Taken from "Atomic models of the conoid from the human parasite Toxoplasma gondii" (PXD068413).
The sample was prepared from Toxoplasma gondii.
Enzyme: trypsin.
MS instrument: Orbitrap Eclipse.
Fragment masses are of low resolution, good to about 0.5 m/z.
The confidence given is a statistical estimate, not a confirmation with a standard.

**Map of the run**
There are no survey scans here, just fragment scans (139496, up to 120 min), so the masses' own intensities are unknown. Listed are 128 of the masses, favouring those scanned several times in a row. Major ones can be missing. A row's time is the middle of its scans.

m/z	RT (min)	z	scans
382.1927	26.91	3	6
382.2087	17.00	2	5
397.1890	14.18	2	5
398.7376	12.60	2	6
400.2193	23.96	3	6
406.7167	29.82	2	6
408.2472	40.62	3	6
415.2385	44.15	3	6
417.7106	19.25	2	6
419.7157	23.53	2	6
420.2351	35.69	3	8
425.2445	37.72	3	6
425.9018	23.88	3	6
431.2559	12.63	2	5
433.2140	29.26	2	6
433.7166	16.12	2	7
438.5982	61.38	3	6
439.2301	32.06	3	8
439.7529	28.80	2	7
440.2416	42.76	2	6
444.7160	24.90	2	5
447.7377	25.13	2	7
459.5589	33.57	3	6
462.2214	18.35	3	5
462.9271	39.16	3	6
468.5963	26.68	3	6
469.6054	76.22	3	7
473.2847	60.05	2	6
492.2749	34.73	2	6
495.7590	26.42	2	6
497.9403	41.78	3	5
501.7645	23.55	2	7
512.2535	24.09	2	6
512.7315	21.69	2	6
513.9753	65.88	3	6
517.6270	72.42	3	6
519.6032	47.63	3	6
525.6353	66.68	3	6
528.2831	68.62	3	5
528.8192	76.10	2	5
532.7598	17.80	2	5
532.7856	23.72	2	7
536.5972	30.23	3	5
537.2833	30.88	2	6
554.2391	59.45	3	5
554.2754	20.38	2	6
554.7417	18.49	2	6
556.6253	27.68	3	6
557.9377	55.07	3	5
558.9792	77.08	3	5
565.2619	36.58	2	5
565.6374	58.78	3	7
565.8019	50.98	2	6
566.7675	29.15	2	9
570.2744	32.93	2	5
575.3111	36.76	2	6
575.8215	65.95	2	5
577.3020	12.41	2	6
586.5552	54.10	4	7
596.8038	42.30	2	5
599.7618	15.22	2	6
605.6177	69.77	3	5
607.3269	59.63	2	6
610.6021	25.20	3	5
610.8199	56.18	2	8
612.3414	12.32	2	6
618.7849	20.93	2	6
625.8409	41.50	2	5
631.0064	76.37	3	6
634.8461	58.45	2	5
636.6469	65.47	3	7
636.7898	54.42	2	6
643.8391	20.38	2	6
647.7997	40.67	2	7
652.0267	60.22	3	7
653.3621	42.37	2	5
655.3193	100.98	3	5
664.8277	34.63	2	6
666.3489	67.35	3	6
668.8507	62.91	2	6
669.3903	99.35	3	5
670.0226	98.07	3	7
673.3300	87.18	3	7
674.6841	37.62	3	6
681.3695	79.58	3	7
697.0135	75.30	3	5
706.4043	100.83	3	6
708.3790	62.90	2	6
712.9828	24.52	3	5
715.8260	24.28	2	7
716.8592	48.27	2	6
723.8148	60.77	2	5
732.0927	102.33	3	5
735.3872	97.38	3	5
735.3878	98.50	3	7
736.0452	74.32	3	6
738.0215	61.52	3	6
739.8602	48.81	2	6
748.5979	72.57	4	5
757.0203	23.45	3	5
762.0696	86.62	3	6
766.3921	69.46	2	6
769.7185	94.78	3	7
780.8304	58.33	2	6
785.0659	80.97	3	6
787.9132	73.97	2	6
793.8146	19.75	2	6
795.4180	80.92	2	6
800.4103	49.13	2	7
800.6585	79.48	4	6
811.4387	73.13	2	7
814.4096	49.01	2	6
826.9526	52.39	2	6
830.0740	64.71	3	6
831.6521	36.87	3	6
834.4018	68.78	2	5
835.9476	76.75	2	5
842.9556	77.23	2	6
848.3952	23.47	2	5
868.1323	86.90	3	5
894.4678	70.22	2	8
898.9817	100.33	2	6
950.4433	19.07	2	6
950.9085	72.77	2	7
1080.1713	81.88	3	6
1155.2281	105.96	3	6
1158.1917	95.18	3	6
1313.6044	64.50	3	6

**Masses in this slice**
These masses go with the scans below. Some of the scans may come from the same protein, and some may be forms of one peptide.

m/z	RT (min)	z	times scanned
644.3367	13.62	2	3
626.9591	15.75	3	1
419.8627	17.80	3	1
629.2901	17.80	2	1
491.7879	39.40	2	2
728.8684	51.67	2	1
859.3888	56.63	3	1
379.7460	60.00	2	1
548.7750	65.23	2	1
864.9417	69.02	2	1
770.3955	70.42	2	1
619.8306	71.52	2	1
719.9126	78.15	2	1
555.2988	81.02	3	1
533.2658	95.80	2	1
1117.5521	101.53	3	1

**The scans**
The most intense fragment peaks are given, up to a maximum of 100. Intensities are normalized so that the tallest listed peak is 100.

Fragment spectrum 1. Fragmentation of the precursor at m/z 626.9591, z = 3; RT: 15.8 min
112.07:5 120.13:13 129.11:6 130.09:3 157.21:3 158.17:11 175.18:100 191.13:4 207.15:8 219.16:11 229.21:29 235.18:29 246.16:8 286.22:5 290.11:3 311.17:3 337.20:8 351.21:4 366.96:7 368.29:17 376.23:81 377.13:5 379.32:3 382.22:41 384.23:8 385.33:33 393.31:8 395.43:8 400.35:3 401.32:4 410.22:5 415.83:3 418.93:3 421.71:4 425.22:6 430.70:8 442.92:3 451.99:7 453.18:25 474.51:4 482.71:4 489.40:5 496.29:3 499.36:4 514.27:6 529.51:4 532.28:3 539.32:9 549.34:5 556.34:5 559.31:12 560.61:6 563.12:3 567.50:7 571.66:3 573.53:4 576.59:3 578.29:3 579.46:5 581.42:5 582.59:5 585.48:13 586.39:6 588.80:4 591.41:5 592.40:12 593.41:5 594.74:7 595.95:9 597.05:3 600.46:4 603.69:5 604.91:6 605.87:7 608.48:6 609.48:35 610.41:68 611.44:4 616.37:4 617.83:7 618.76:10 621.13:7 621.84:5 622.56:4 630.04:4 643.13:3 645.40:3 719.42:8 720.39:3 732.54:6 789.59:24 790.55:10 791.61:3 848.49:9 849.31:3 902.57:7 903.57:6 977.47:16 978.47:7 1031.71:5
What each peak is:
- 645.40: y5
- 732.54: y6 +S
- 789.59: y7 +G
- 395.43: y7++
- 902.57: y8 +L
- 1031.71: y9 +E
- 401.32: b3 +RED
- 559.31: b5 +SA
- 719.42: b6 +C[Carbamidomethyl]
- 848.49: b7 +E
- 977.47: b8 +E
- 385.33: y3-NH3
- 720.39: b6 M+1
- 790.55: y7 M+1
- 849.31: b7 M+1
- 978.47: b8 M+1
Potential peptides:
* REDSAC[Carbamidomethyl]EELGSENVRK - 99%
Protein: Signal recognition particle 14 kDa protein (TGME49_256050, A0A125YZB6)

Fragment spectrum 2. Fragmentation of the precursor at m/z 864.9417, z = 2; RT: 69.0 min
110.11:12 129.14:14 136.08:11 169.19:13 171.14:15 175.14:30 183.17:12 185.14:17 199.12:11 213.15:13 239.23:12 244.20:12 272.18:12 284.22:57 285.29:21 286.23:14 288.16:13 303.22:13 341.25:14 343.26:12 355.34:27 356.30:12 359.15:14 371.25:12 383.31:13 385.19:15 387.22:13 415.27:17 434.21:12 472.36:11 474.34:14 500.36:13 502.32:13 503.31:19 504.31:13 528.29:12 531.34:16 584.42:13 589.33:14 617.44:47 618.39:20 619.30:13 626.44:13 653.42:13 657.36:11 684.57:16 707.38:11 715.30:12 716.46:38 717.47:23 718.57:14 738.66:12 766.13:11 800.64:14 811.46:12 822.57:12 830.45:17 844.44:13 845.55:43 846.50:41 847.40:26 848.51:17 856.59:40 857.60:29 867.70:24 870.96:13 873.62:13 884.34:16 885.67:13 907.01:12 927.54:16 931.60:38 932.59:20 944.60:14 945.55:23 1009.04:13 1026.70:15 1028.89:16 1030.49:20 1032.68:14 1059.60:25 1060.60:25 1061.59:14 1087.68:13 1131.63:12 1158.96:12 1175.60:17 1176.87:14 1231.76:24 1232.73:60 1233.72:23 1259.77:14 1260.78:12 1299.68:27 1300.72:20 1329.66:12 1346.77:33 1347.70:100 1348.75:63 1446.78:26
What each peak is:
- 175.14: y1 +R
- 303.22: y2 +Q
- 617.44: y5 +SNL
- 716.46: y6 +V
- 845.55: y7 +E
- 944.60: y8 +V
- 1059.60: y9 +D
- 1231.76: y11 +GD
- 1346.77: y12 +D
- 171.14: b2 +LG
- 284.22: b3 +L
- 383.31: b4 +V
- 927.54: y8-NH3
- 1329.66: y12-NH3
- 355.34: a4
- 618.39: y5 M+1
Potential peptides:
* LGLVDGDDVEVSNLQR - 99%
Protein: ThiF family protein (TGME49_212100, S8ETX6)

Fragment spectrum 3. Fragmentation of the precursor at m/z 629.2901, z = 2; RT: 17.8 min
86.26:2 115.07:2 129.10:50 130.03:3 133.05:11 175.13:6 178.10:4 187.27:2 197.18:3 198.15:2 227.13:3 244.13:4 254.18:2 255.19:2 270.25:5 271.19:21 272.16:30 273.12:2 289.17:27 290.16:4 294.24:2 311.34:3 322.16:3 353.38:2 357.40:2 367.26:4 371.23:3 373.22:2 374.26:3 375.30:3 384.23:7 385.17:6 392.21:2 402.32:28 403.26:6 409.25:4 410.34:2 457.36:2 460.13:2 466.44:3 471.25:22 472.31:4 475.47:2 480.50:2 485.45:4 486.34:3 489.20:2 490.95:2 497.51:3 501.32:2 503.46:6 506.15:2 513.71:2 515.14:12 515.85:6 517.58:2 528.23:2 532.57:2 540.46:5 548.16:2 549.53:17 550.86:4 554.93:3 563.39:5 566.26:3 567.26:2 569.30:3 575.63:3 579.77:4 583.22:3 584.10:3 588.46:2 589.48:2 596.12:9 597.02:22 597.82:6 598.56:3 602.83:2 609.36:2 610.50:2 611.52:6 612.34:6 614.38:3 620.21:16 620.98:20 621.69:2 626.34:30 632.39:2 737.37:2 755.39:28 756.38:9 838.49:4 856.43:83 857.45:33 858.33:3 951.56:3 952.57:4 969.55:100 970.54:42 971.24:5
What each peak is:
- 175.13: y1 +R
- 322.16: y2 +F
- 409.25: y3 +S
- 569.30: y4 +C[Carbamidomethyl]
- 626.34: y5 +G
- 755.39: y6 +E
- 856.43: y7 +T
- 969.55: y8 +L
- 549.53: y9++ +K
- 289.17: b2 +C[Carbamidomethyl]K
- 402.32: b3 +L
- 503.46: b4 +T
- 632.39: b5 +E
- 392.21: y3-NH3
- 609.36: y5-NH3
- 737.37: y6-H2O
- 838.49: y7-H2O
- 951.56: y8-H2O
- 271.19: b2-H2O
- 272.16: b2-NH3
- 384.23: b3-H2O
- 614.38: b5-H2O
- 133.05: a1
- 374.26: a3
- 620.21: precursor-H2O++
- 86.26: Imm-L/I
- 403.26: b3 M+1
- 756.38: y6 M+1
- 857.45: y7 M+1
- 970.54: y8 M+1
Potential peptides:
* C[Carbamidomethyl]KLTEGC[Carbamidomethyl]SFR - 99%
Protein: Ribosomal protein RPS27 (RPS27, S8EN92)

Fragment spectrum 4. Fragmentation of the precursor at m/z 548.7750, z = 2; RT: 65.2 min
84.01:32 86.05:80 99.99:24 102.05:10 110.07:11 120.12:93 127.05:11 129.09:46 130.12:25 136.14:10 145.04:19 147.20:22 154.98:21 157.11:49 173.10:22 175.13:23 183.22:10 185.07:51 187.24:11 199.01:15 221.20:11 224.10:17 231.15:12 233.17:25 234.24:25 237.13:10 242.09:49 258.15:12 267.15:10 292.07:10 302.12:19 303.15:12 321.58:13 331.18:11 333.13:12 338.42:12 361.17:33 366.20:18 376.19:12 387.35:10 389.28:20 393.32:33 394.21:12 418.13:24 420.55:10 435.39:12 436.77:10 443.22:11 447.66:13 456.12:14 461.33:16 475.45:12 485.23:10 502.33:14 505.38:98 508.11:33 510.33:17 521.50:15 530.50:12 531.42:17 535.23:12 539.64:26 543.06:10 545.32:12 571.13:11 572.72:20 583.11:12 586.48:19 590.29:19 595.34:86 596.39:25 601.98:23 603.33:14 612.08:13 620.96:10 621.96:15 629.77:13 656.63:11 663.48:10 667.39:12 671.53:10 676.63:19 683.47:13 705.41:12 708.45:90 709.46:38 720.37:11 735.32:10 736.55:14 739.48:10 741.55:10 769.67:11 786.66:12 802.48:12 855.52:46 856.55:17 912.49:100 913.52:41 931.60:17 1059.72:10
What each peak is:
- 175.13: y1 +R
- 393.32: y3 +FA
- 508.11: y4 +D
- 595.34: y5 +S
- 708.45: y6 +L
- 855.52: y7 +F
- 912.49: y8 +G
- 505.38: y9++ +P
- 185.07: b2 +SP
- 242.09: b3 +G
- 389.28: b4 +F
- 502.33: b5 +L
- 224.10: b3-H2O
- 157.11: a2
- 86.05: Imm-L/I
- 120.12: Imm-F
- 394.21: y3 M+1
- 596.39: y5 M+1
- 709.46: y6 M+1
- 856.55: y7 M+1
- 913.52: y8 M+1
Potential peptides:
* SPGFLSDFAR - 99%
Protein: ThiF family protein (TGME49_212100, S8ETX6)

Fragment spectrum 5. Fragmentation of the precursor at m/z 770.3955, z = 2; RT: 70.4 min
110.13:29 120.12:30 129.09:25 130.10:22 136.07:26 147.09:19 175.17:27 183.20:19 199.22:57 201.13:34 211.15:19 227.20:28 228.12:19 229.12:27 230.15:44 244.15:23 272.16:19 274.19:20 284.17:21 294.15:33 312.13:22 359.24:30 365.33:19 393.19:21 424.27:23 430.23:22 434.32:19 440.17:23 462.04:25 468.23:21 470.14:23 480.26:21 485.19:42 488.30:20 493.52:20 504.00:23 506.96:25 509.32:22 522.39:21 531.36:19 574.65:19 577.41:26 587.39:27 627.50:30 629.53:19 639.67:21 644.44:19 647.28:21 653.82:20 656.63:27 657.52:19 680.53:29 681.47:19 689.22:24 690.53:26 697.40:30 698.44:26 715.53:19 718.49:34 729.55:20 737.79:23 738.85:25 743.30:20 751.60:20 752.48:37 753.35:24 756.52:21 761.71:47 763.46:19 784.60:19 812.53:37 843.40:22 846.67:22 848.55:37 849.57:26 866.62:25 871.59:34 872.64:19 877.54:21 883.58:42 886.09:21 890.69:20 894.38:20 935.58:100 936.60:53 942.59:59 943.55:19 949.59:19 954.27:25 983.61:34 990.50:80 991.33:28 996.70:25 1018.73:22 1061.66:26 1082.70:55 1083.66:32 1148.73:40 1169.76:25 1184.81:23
What each peak is:
- 175.17: y1 +R
- 274.19: y2 +V
- 577.41: y5 +M[Oxidation]GV
- 690.53: y6 +L
- 848.55: y8 +SA
- 935.58: y9 +S
- 1082.70: y10 +F
- 656.63: y12++ +TQ
- 229.12: b2 +EV
- 211.15: b2-H2O
- 312.13: b3-H2O
- 440.17: b4-H2O
- 587.39: b5-H2O
- 201.13: a2
- 430.23: y4 or a4
- 120.12: Imm-F
- 849.57: y8 M+1
- 936.60: y9 M+1
- 1083.66: y10 M+1
Potential peptides:
* EVTQFSSALM[Oxidation]GVVR - 99%
Protein: Signal recognition particle 14 kDa protein (TGME49_256050, A0A125YZB6)

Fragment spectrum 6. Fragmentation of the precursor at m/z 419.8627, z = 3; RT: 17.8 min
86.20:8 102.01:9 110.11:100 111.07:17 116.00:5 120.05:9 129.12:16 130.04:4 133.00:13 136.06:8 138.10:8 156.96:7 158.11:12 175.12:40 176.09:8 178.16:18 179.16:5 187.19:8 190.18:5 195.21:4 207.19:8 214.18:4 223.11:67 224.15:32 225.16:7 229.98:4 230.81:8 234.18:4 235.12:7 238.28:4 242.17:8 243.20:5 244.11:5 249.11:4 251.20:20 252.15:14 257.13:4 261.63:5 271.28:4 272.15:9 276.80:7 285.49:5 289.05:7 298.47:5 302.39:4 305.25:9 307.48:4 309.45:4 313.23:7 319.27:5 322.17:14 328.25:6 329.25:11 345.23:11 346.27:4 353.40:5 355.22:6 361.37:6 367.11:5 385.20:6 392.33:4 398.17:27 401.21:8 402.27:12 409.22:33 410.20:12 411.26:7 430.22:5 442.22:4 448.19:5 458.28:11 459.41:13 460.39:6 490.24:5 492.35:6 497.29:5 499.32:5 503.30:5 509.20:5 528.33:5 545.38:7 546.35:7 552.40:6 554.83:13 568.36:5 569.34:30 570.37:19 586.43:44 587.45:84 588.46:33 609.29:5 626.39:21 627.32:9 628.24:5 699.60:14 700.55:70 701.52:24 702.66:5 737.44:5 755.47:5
Same neutral mass as scan 3, in a different charge state and at about the same time. The peaks in common include scan 3's b2, b3, b4, y1, y2, y3, y4 and y5.
What each peak is:
- 175.12: y1 +R
- 322.17: y2 +F
- 409.22: y3 +S
- 569.34: y4 +C[Carbamidomethyl]
- 626.39: y5 +G
- 289.05: b2 +C[Carbamidomethyl]K
- 402.27: b3 +L
- 503.30: b4 +T
- 345.23: b6++ +EG
- 158.11: y1-NH3
- 272.15: b2-NH3
- 385.20: b3-NH3
- 133.00: a1
- 86.20: Imm-L/I
- 120.05: Imm-F
- 410.20: y3 M+1
- 627.32: y5 M+1
Potential peptides:
* C[Carbamidomethyl]KLTEGC[Carbamidomethyl]SFR - 98%
Protein: Ribosomal protein RPS27 (RPS27, S8EN92)

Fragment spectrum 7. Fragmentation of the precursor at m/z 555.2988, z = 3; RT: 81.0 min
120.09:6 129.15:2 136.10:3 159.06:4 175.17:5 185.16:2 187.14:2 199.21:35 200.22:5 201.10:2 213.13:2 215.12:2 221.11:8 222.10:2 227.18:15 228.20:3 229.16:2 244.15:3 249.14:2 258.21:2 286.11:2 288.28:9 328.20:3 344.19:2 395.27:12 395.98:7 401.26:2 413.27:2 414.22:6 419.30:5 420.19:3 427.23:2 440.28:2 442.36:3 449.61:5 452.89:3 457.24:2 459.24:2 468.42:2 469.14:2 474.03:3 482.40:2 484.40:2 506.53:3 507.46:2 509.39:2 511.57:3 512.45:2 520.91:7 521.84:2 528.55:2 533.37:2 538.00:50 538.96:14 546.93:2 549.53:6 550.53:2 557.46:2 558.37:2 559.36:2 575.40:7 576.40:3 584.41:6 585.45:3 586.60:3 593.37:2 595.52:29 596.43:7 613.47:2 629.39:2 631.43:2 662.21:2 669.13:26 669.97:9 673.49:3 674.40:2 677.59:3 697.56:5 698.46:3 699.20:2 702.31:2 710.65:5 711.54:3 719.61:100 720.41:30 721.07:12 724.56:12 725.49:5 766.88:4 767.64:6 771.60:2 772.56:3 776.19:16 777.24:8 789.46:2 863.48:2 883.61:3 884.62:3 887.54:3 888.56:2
What each peak is:
- 175.17: y1 +R
- 419.30: y3 +PF
- 575.40: y4 +R
- 288.28: y4++
- 395.27: y6++ +VD
- 538.00: y9++ +GLD
- 595.52: y10++ +D
- 669.13: y11++ +F
- 719.61: y12++ +T
- 776.19: y13++ +L
- 227.18: b2 +LL
- 328.20: b3 +T
- 199.21: a2
- 120.09: Imm-F
- 576.40: y4 M+1
Potential peptides:
* LLTFDGLDVDRPFR - 99%
Protein: ThiF family protein (TGME49_212100, S8ETX6)

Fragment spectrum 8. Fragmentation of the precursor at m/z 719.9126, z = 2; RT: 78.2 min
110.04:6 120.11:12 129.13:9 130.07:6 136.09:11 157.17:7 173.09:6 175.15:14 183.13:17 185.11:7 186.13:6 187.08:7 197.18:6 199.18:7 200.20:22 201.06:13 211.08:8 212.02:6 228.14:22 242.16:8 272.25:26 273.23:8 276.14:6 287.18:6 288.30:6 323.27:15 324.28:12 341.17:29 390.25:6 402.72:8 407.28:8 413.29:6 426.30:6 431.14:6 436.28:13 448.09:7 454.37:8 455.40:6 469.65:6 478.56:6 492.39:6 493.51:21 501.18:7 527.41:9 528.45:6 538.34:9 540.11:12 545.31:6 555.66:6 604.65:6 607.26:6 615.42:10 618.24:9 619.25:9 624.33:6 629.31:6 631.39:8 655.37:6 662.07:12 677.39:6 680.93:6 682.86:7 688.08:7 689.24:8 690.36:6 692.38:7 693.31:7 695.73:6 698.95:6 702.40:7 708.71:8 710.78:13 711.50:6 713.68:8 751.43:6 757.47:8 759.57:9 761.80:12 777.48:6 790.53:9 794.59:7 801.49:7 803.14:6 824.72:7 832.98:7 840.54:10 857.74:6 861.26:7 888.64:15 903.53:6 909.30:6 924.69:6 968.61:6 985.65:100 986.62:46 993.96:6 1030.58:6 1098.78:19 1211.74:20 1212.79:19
What each peak is:
- 175.15: y1 +R
- 615.42: y6
- 801.49: y7 +W
- 888.64: y8 +S
- 985.65: y9 +P
- 493.51: y9++
- 1098.78: y10 +L
- 1211.74: y11 +L
- 228.14: b2 +QV
- 341.17: b3 +L
- 454.37: b4 +L
- 157.17: y1-H2O
- 968.61: y9-NH3
- 211.08: b2-NH3
- 323.27: b3-H2O
- 436.28: b4-H2O
- 200.20: a2
- 426.30: a4
- 710.78: precursor-H2O++
- 986.62: y9 M+1
- 1212.79: y11 M+1
Potential peptides:
* QVLLPSWGLAAQR - 99%
Protein: ThiF family protein (TGME49_212100, S8ETX6)

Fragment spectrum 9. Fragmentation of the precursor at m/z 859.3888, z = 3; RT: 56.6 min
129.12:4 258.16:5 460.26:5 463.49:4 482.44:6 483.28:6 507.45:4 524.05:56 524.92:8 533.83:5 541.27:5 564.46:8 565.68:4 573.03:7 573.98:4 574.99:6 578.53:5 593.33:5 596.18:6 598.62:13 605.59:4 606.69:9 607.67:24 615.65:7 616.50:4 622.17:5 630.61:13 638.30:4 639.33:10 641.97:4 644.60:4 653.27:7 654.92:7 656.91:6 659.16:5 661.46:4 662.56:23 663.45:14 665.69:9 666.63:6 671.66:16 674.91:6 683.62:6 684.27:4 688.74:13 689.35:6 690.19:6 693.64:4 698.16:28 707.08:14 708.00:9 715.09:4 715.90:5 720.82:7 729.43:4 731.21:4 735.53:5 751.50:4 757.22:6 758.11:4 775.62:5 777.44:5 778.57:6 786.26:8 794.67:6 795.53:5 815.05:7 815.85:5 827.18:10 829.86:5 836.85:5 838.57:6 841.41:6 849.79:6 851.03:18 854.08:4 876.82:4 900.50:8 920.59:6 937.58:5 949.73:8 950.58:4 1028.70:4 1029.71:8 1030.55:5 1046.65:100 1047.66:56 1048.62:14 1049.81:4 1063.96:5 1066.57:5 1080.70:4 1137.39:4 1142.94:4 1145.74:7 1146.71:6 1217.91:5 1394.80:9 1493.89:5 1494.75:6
What each peak is: none made
Potential peptides: unknown

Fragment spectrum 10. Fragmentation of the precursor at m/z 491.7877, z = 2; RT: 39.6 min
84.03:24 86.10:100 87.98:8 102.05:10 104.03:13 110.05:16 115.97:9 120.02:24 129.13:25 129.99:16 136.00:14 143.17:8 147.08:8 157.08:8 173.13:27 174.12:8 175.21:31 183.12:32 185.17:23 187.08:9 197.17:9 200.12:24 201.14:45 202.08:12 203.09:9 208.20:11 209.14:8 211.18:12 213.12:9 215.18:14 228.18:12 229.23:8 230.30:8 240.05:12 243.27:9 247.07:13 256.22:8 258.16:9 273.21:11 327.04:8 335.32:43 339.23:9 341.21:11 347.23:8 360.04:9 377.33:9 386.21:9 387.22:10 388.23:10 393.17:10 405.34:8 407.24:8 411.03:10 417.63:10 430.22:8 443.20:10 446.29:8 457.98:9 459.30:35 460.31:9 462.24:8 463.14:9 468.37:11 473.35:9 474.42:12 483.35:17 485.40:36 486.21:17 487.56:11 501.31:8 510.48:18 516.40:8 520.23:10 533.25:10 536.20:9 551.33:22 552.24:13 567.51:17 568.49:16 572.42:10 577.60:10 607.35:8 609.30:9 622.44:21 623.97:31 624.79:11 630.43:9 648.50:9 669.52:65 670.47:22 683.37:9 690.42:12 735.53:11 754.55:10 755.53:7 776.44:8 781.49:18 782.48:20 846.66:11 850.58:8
What each peak is:
- 175.21: y1 +R
- 388.23: y4 +AAA
- 459.30: y5 +A
- 572.42: y6 +L
- 669.52: y7 +P
- 335.32: y7++
- 782.48: y8 +L
- 201.14: b2 +EA
- 157.08: y1-H2O
- 228.18: y2-H2O
- 183.12: b2-H2O
- 393.17: b4-H2O
- 102.05: a1
- 173.13: a2
- 86.10: Imm-L/I
- 460.31: y5 M+1
- 670.47: y7 M+1
Potential peptides:
* EALPLAAAAR - 99%
Protein: Transmembrane protein (TGME49_232000, A0A125YJJ8)

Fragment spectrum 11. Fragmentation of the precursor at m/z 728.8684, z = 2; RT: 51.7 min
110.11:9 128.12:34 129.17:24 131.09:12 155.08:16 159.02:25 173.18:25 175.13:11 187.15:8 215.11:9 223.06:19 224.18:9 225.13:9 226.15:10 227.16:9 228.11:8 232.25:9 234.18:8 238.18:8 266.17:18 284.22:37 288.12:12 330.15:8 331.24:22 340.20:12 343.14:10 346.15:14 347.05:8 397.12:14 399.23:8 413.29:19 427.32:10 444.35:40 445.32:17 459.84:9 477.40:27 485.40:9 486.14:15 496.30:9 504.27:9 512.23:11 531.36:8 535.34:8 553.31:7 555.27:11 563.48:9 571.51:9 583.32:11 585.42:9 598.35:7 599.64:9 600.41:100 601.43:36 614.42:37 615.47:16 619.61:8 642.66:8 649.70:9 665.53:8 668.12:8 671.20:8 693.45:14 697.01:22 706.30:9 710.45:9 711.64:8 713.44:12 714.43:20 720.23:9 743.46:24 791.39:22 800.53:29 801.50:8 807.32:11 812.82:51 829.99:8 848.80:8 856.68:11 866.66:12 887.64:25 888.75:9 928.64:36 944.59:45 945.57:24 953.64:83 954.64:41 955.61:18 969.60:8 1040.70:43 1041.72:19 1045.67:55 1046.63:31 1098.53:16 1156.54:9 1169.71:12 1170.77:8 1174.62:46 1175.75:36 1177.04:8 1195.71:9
What each peak is:
- 175.13: y1 +R
- 444.35: y4 +PAT
- 614.42: y6 +GL
- 743.46: y7 +E
- 856.68: y8 +L
- 953.64: y9 +P
- 477.40: y9++
- 1040.70: y10 +S
- 1169.71: y11 +E
- 585.42: y11++
- 159.02: b2 +SA
- 288.12: b3 +E
- 504.27: b5 +ES
- 714.43: b7 +PL
- 330.15: y3-NH3
- 427.32: y4-NH3
- 399.23: b4-H2O
- 583.32: b6-H2O
- 131.09: a2
- 720.23: precursor-H2O++
- 445.32: y4 M+1
- 615.47: y6 M+1
- 954.64: y9 M+1
- 1041.72: y10 M+1
- 1170.77: y11 M+1
Potential peptides:
* SAEESPLEGLPATR - 99%
Protein: Transmembrane protein (TGME49_204320, S8F8Y3)

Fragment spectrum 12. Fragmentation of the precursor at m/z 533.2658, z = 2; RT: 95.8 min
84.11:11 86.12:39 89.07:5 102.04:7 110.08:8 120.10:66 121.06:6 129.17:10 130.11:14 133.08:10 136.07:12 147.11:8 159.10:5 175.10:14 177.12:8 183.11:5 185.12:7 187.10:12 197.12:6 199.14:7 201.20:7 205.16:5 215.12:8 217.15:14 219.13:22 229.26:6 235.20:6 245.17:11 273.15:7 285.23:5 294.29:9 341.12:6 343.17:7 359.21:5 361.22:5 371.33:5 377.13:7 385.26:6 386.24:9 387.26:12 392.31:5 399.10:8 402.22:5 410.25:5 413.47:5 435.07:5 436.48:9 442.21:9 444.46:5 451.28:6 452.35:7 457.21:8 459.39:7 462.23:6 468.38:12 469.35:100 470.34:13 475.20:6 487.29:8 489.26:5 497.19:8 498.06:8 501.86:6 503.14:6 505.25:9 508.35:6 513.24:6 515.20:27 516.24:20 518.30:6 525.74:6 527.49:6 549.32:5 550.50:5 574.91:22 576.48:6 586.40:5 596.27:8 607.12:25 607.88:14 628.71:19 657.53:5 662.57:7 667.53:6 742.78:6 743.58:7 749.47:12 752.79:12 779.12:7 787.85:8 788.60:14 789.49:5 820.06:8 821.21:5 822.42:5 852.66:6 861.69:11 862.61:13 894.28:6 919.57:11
What each peak is: none made
Potential peptides: unassigned

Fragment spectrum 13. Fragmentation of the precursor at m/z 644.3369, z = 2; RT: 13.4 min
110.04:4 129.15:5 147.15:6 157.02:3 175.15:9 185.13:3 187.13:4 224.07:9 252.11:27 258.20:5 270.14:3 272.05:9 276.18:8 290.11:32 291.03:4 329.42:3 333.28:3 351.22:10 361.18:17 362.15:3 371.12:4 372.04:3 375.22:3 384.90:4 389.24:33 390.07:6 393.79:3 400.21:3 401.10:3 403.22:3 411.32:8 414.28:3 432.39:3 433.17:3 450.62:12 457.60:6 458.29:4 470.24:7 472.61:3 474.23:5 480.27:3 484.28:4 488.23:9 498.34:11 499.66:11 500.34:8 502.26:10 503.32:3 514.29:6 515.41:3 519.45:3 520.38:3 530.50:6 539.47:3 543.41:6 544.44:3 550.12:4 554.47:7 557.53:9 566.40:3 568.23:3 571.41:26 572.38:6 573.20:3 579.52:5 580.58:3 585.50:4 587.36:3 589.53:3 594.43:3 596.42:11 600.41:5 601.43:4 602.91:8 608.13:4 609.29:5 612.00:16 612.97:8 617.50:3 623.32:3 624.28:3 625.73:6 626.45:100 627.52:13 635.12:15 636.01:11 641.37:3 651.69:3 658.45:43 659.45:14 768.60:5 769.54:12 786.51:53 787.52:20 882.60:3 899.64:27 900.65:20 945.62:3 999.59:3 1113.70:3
What each peak is:
- 571.41: y5
- 658.45: y6 +S
- 786.51: y7 +Q
- 899.64: y8 +I
- 450.62: y8++
- 290.11: b3 +SSD
- 389.24: b4 +V
- 502.26: b5 +I
- 554.47: y5-NH3
- 641.37: y6-NH3
- 769.54: y7-NH3
- 882.60: y8-NH3
- 272.05: b3-H2O
- 484.28: b5-H2O
- 147.15: a2
- 361.18: a4
- 175.15: b2 or y1
- 557.53: y10++ or b11++
- 390.07: b4 M+1
- 503.32: b5 M+1
- 572.38: y5 M+1
- 659.45: y6 M+1
- 787.52: y7 M+1
Potential peptides:
* SSDVIQSPGNKR - 99%
Protein: Signal recognition particle 14 kDa protein (TGME49_256050, A0A125YZB6)

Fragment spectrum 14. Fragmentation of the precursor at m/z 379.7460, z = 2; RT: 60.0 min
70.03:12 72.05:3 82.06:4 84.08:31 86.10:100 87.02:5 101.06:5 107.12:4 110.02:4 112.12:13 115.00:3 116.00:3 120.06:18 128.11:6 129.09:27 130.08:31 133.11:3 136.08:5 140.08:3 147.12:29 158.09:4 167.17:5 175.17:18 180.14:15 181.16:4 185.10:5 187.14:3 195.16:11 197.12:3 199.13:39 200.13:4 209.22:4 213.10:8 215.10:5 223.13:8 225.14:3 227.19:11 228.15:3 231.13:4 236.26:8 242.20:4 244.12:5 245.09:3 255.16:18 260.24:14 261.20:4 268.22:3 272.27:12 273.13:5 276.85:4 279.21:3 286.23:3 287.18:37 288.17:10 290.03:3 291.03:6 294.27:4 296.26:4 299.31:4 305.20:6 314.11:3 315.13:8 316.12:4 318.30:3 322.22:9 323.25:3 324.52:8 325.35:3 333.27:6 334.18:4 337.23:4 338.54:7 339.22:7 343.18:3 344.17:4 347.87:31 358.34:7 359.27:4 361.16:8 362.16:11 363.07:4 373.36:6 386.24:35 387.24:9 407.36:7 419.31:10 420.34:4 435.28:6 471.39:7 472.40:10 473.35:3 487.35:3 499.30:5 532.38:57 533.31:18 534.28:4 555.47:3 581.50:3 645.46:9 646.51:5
What each peak is: none made
Potential peptides: unidentified

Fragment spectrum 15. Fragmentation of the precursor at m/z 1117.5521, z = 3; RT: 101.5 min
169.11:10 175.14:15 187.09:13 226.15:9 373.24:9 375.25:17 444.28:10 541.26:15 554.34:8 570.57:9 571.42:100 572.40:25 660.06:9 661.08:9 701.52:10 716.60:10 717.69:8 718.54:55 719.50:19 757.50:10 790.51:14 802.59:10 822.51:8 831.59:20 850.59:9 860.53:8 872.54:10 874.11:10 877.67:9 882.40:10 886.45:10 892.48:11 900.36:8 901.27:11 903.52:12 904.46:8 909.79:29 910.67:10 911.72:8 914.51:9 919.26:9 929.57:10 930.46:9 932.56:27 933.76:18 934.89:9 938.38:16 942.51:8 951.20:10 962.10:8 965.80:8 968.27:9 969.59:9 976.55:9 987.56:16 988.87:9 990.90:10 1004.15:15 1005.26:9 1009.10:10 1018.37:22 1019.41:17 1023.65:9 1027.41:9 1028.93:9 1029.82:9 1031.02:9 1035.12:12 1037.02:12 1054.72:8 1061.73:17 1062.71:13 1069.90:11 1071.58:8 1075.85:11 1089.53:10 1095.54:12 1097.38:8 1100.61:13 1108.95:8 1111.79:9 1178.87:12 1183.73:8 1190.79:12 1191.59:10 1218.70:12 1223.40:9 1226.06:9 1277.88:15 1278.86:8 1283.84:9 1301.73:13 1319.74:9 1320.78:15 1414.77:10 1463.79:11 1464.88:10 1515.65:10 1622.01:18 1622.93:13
What each peak is:
- 175.14: y1 +R
- 375.25: y3 +SL
- 571.42: y5 +PV
- 718.54: y6 +F
- 831.59: y7 +L
- 932.56: y8 +T
- 1061.73: y9 +E
- 1190.79: y10 +E
- 1277.88: y11 +S
- 1463.79: y13 +GE
- 1622.01: y15 +GT
- 909.79: y17++ +PV
- 802.59: b9
- 1414.77: b15-H2O
- 1111.79: precursor-H2O+++
- 572.40: y5 M+1
- 719.50: y6 M+1
- 1062.71: y9 M+1
- 1191.59: y10 M+1
- 1278.86: y11 M+1
- 1464.88: y13 M+1
- 1622.93: y15 M+1
Potential peptides:
* TLPGAFAGSSDLDAETPVGTGESEETLFPVSLR - 90%
Protein: ThiF family protein (TGME49_212100, S8ETX6)

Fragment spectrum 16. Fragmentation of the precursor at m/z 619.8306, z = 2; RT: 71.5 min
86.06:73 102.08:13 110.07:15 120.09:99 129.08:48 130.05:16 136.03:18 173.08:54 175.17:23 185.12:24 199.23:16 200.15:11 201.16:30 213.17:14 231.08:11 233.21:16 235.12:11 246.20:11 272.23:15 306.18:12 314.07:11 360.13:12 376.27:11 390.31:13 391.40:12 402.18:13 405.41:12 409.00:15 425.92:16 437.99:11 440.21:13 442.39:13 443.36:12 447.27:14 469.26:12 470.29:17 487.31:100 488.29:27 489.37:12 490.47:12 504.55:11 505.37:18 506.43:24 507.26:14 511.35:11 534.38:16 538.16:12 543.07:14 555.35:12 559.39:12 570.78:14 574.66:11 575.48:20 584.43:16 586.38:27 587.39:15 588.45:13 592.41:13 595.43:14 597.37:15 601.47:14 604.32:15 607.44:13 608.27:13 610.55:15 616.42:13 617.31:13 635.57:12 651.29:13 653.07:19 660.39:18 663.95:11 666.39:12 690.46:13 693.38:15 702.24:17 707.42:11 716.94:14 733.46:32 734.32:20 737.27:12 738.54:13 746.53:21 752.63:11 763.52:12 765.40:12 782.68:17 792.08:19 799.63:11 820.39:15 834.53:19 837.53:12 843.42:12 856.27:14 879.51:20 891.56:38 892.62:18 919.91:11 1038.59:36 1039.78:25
What each peak is:
- 175.17: y1 +R
- 246.20: y2 +A
- 390.31: y4 +GS
- 487.31: y5 +P
- 586.38: y6 +V
- 733.46: y7 +F
- 834.53: y8 +T
- 891.56: y9 +G
- 1038.59: y10 +F
- 201.16: b2 +SI
- 405.41: b4 +FG
- 506.43: b5 +T
- 469.26: y5-H2O
- 470.29: y5-NH3
- 173.08: a2
- 86.06: Imm-L/I
- 120.09: Imm-F
- 892.62: y9 M+1
- 1039.78: y10 M+1
Potential peptides:
* SIFGTFVPGSAR - 99%
Protein: Transmembrane protein (TGME49_232000, A0A125YJJ8)

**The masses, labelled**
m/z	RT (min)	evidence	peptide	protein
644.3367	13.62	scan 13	SSDVIQSPGNKR	Signal recognition particle 14 kDa protein (A0A125YZB6)
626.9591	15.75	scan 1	REDSAC[Carbamidomethyl]EELGSENVRK	Signal recognition particle 14 kDa protein (A0A125YZB6)
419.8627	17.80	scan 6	C[Carbamidomethyl]KLTEGC[Carbamidomethyl]SFR	RPS27
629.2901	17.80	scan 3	C[Carbamidomethyl]KLTEGC[Carbamidomethyl]SFR	RPS27
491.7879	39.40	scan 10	EALPLAAAAR	Transmembrane protein (A0A125YJJ8)
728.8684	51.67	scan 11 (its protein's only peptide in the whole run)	SAEESPLEGLPATR	Transmembrane protein (S8F8Y3) (rests on one peptide)
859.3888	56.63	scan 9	unknown	-
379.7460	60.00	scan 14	unknown	-
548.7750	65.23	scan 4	SPGFLSDFAR	ThiF family protein (S8ETX6)
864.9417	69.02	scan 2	LGLVDGDDVEVSNLQR	ThiF family protein (S8ETX6)
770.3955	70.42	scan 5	EVTQFSSALM[Oxidation]GVVR	Signal recognition particle 14 kDa protein (A0A125YZB6)
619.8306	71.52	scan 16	SIFGTFVPGSAR	Transmembrane protein (A0A125YJJ8)
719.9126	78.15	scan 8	QVLLPSWGLAAQR	ThiF family protein (S8ETX6)
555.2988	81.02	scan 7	LLTFDGLDVDRPFR	ThiF family protein (S8ETX6)
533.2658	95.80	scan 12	unknown	-
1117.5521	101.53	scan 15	TLPGAFAGSSDLDAETPVGTGESEETLFPVSLR	ThiF family protein (S8ETX6)

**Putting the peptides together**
- Scans 1, 5 and 13: 3 peptides of Signal recognition particle 14 kDa protein (TGME49_256050, A0A125YZB6). These scans cover residues 81-94, 117-128 and 157-172 of its 172 residues.
- Scans 2, 4, 7, 8 and 15: 5 peptides of ThiF family protein (TGME49_212100, S8ETX6). These scans cover residues 218-227, 239-271, 290-302, 333-348 and 515-528 of its 1082 residues.
- Scans 10 and 16: 2 peptides of Transmembrane protein (TGME49_232000, A0A125YJJ8). These scans cover residues 273-284 and 396-405 of its 637 residues.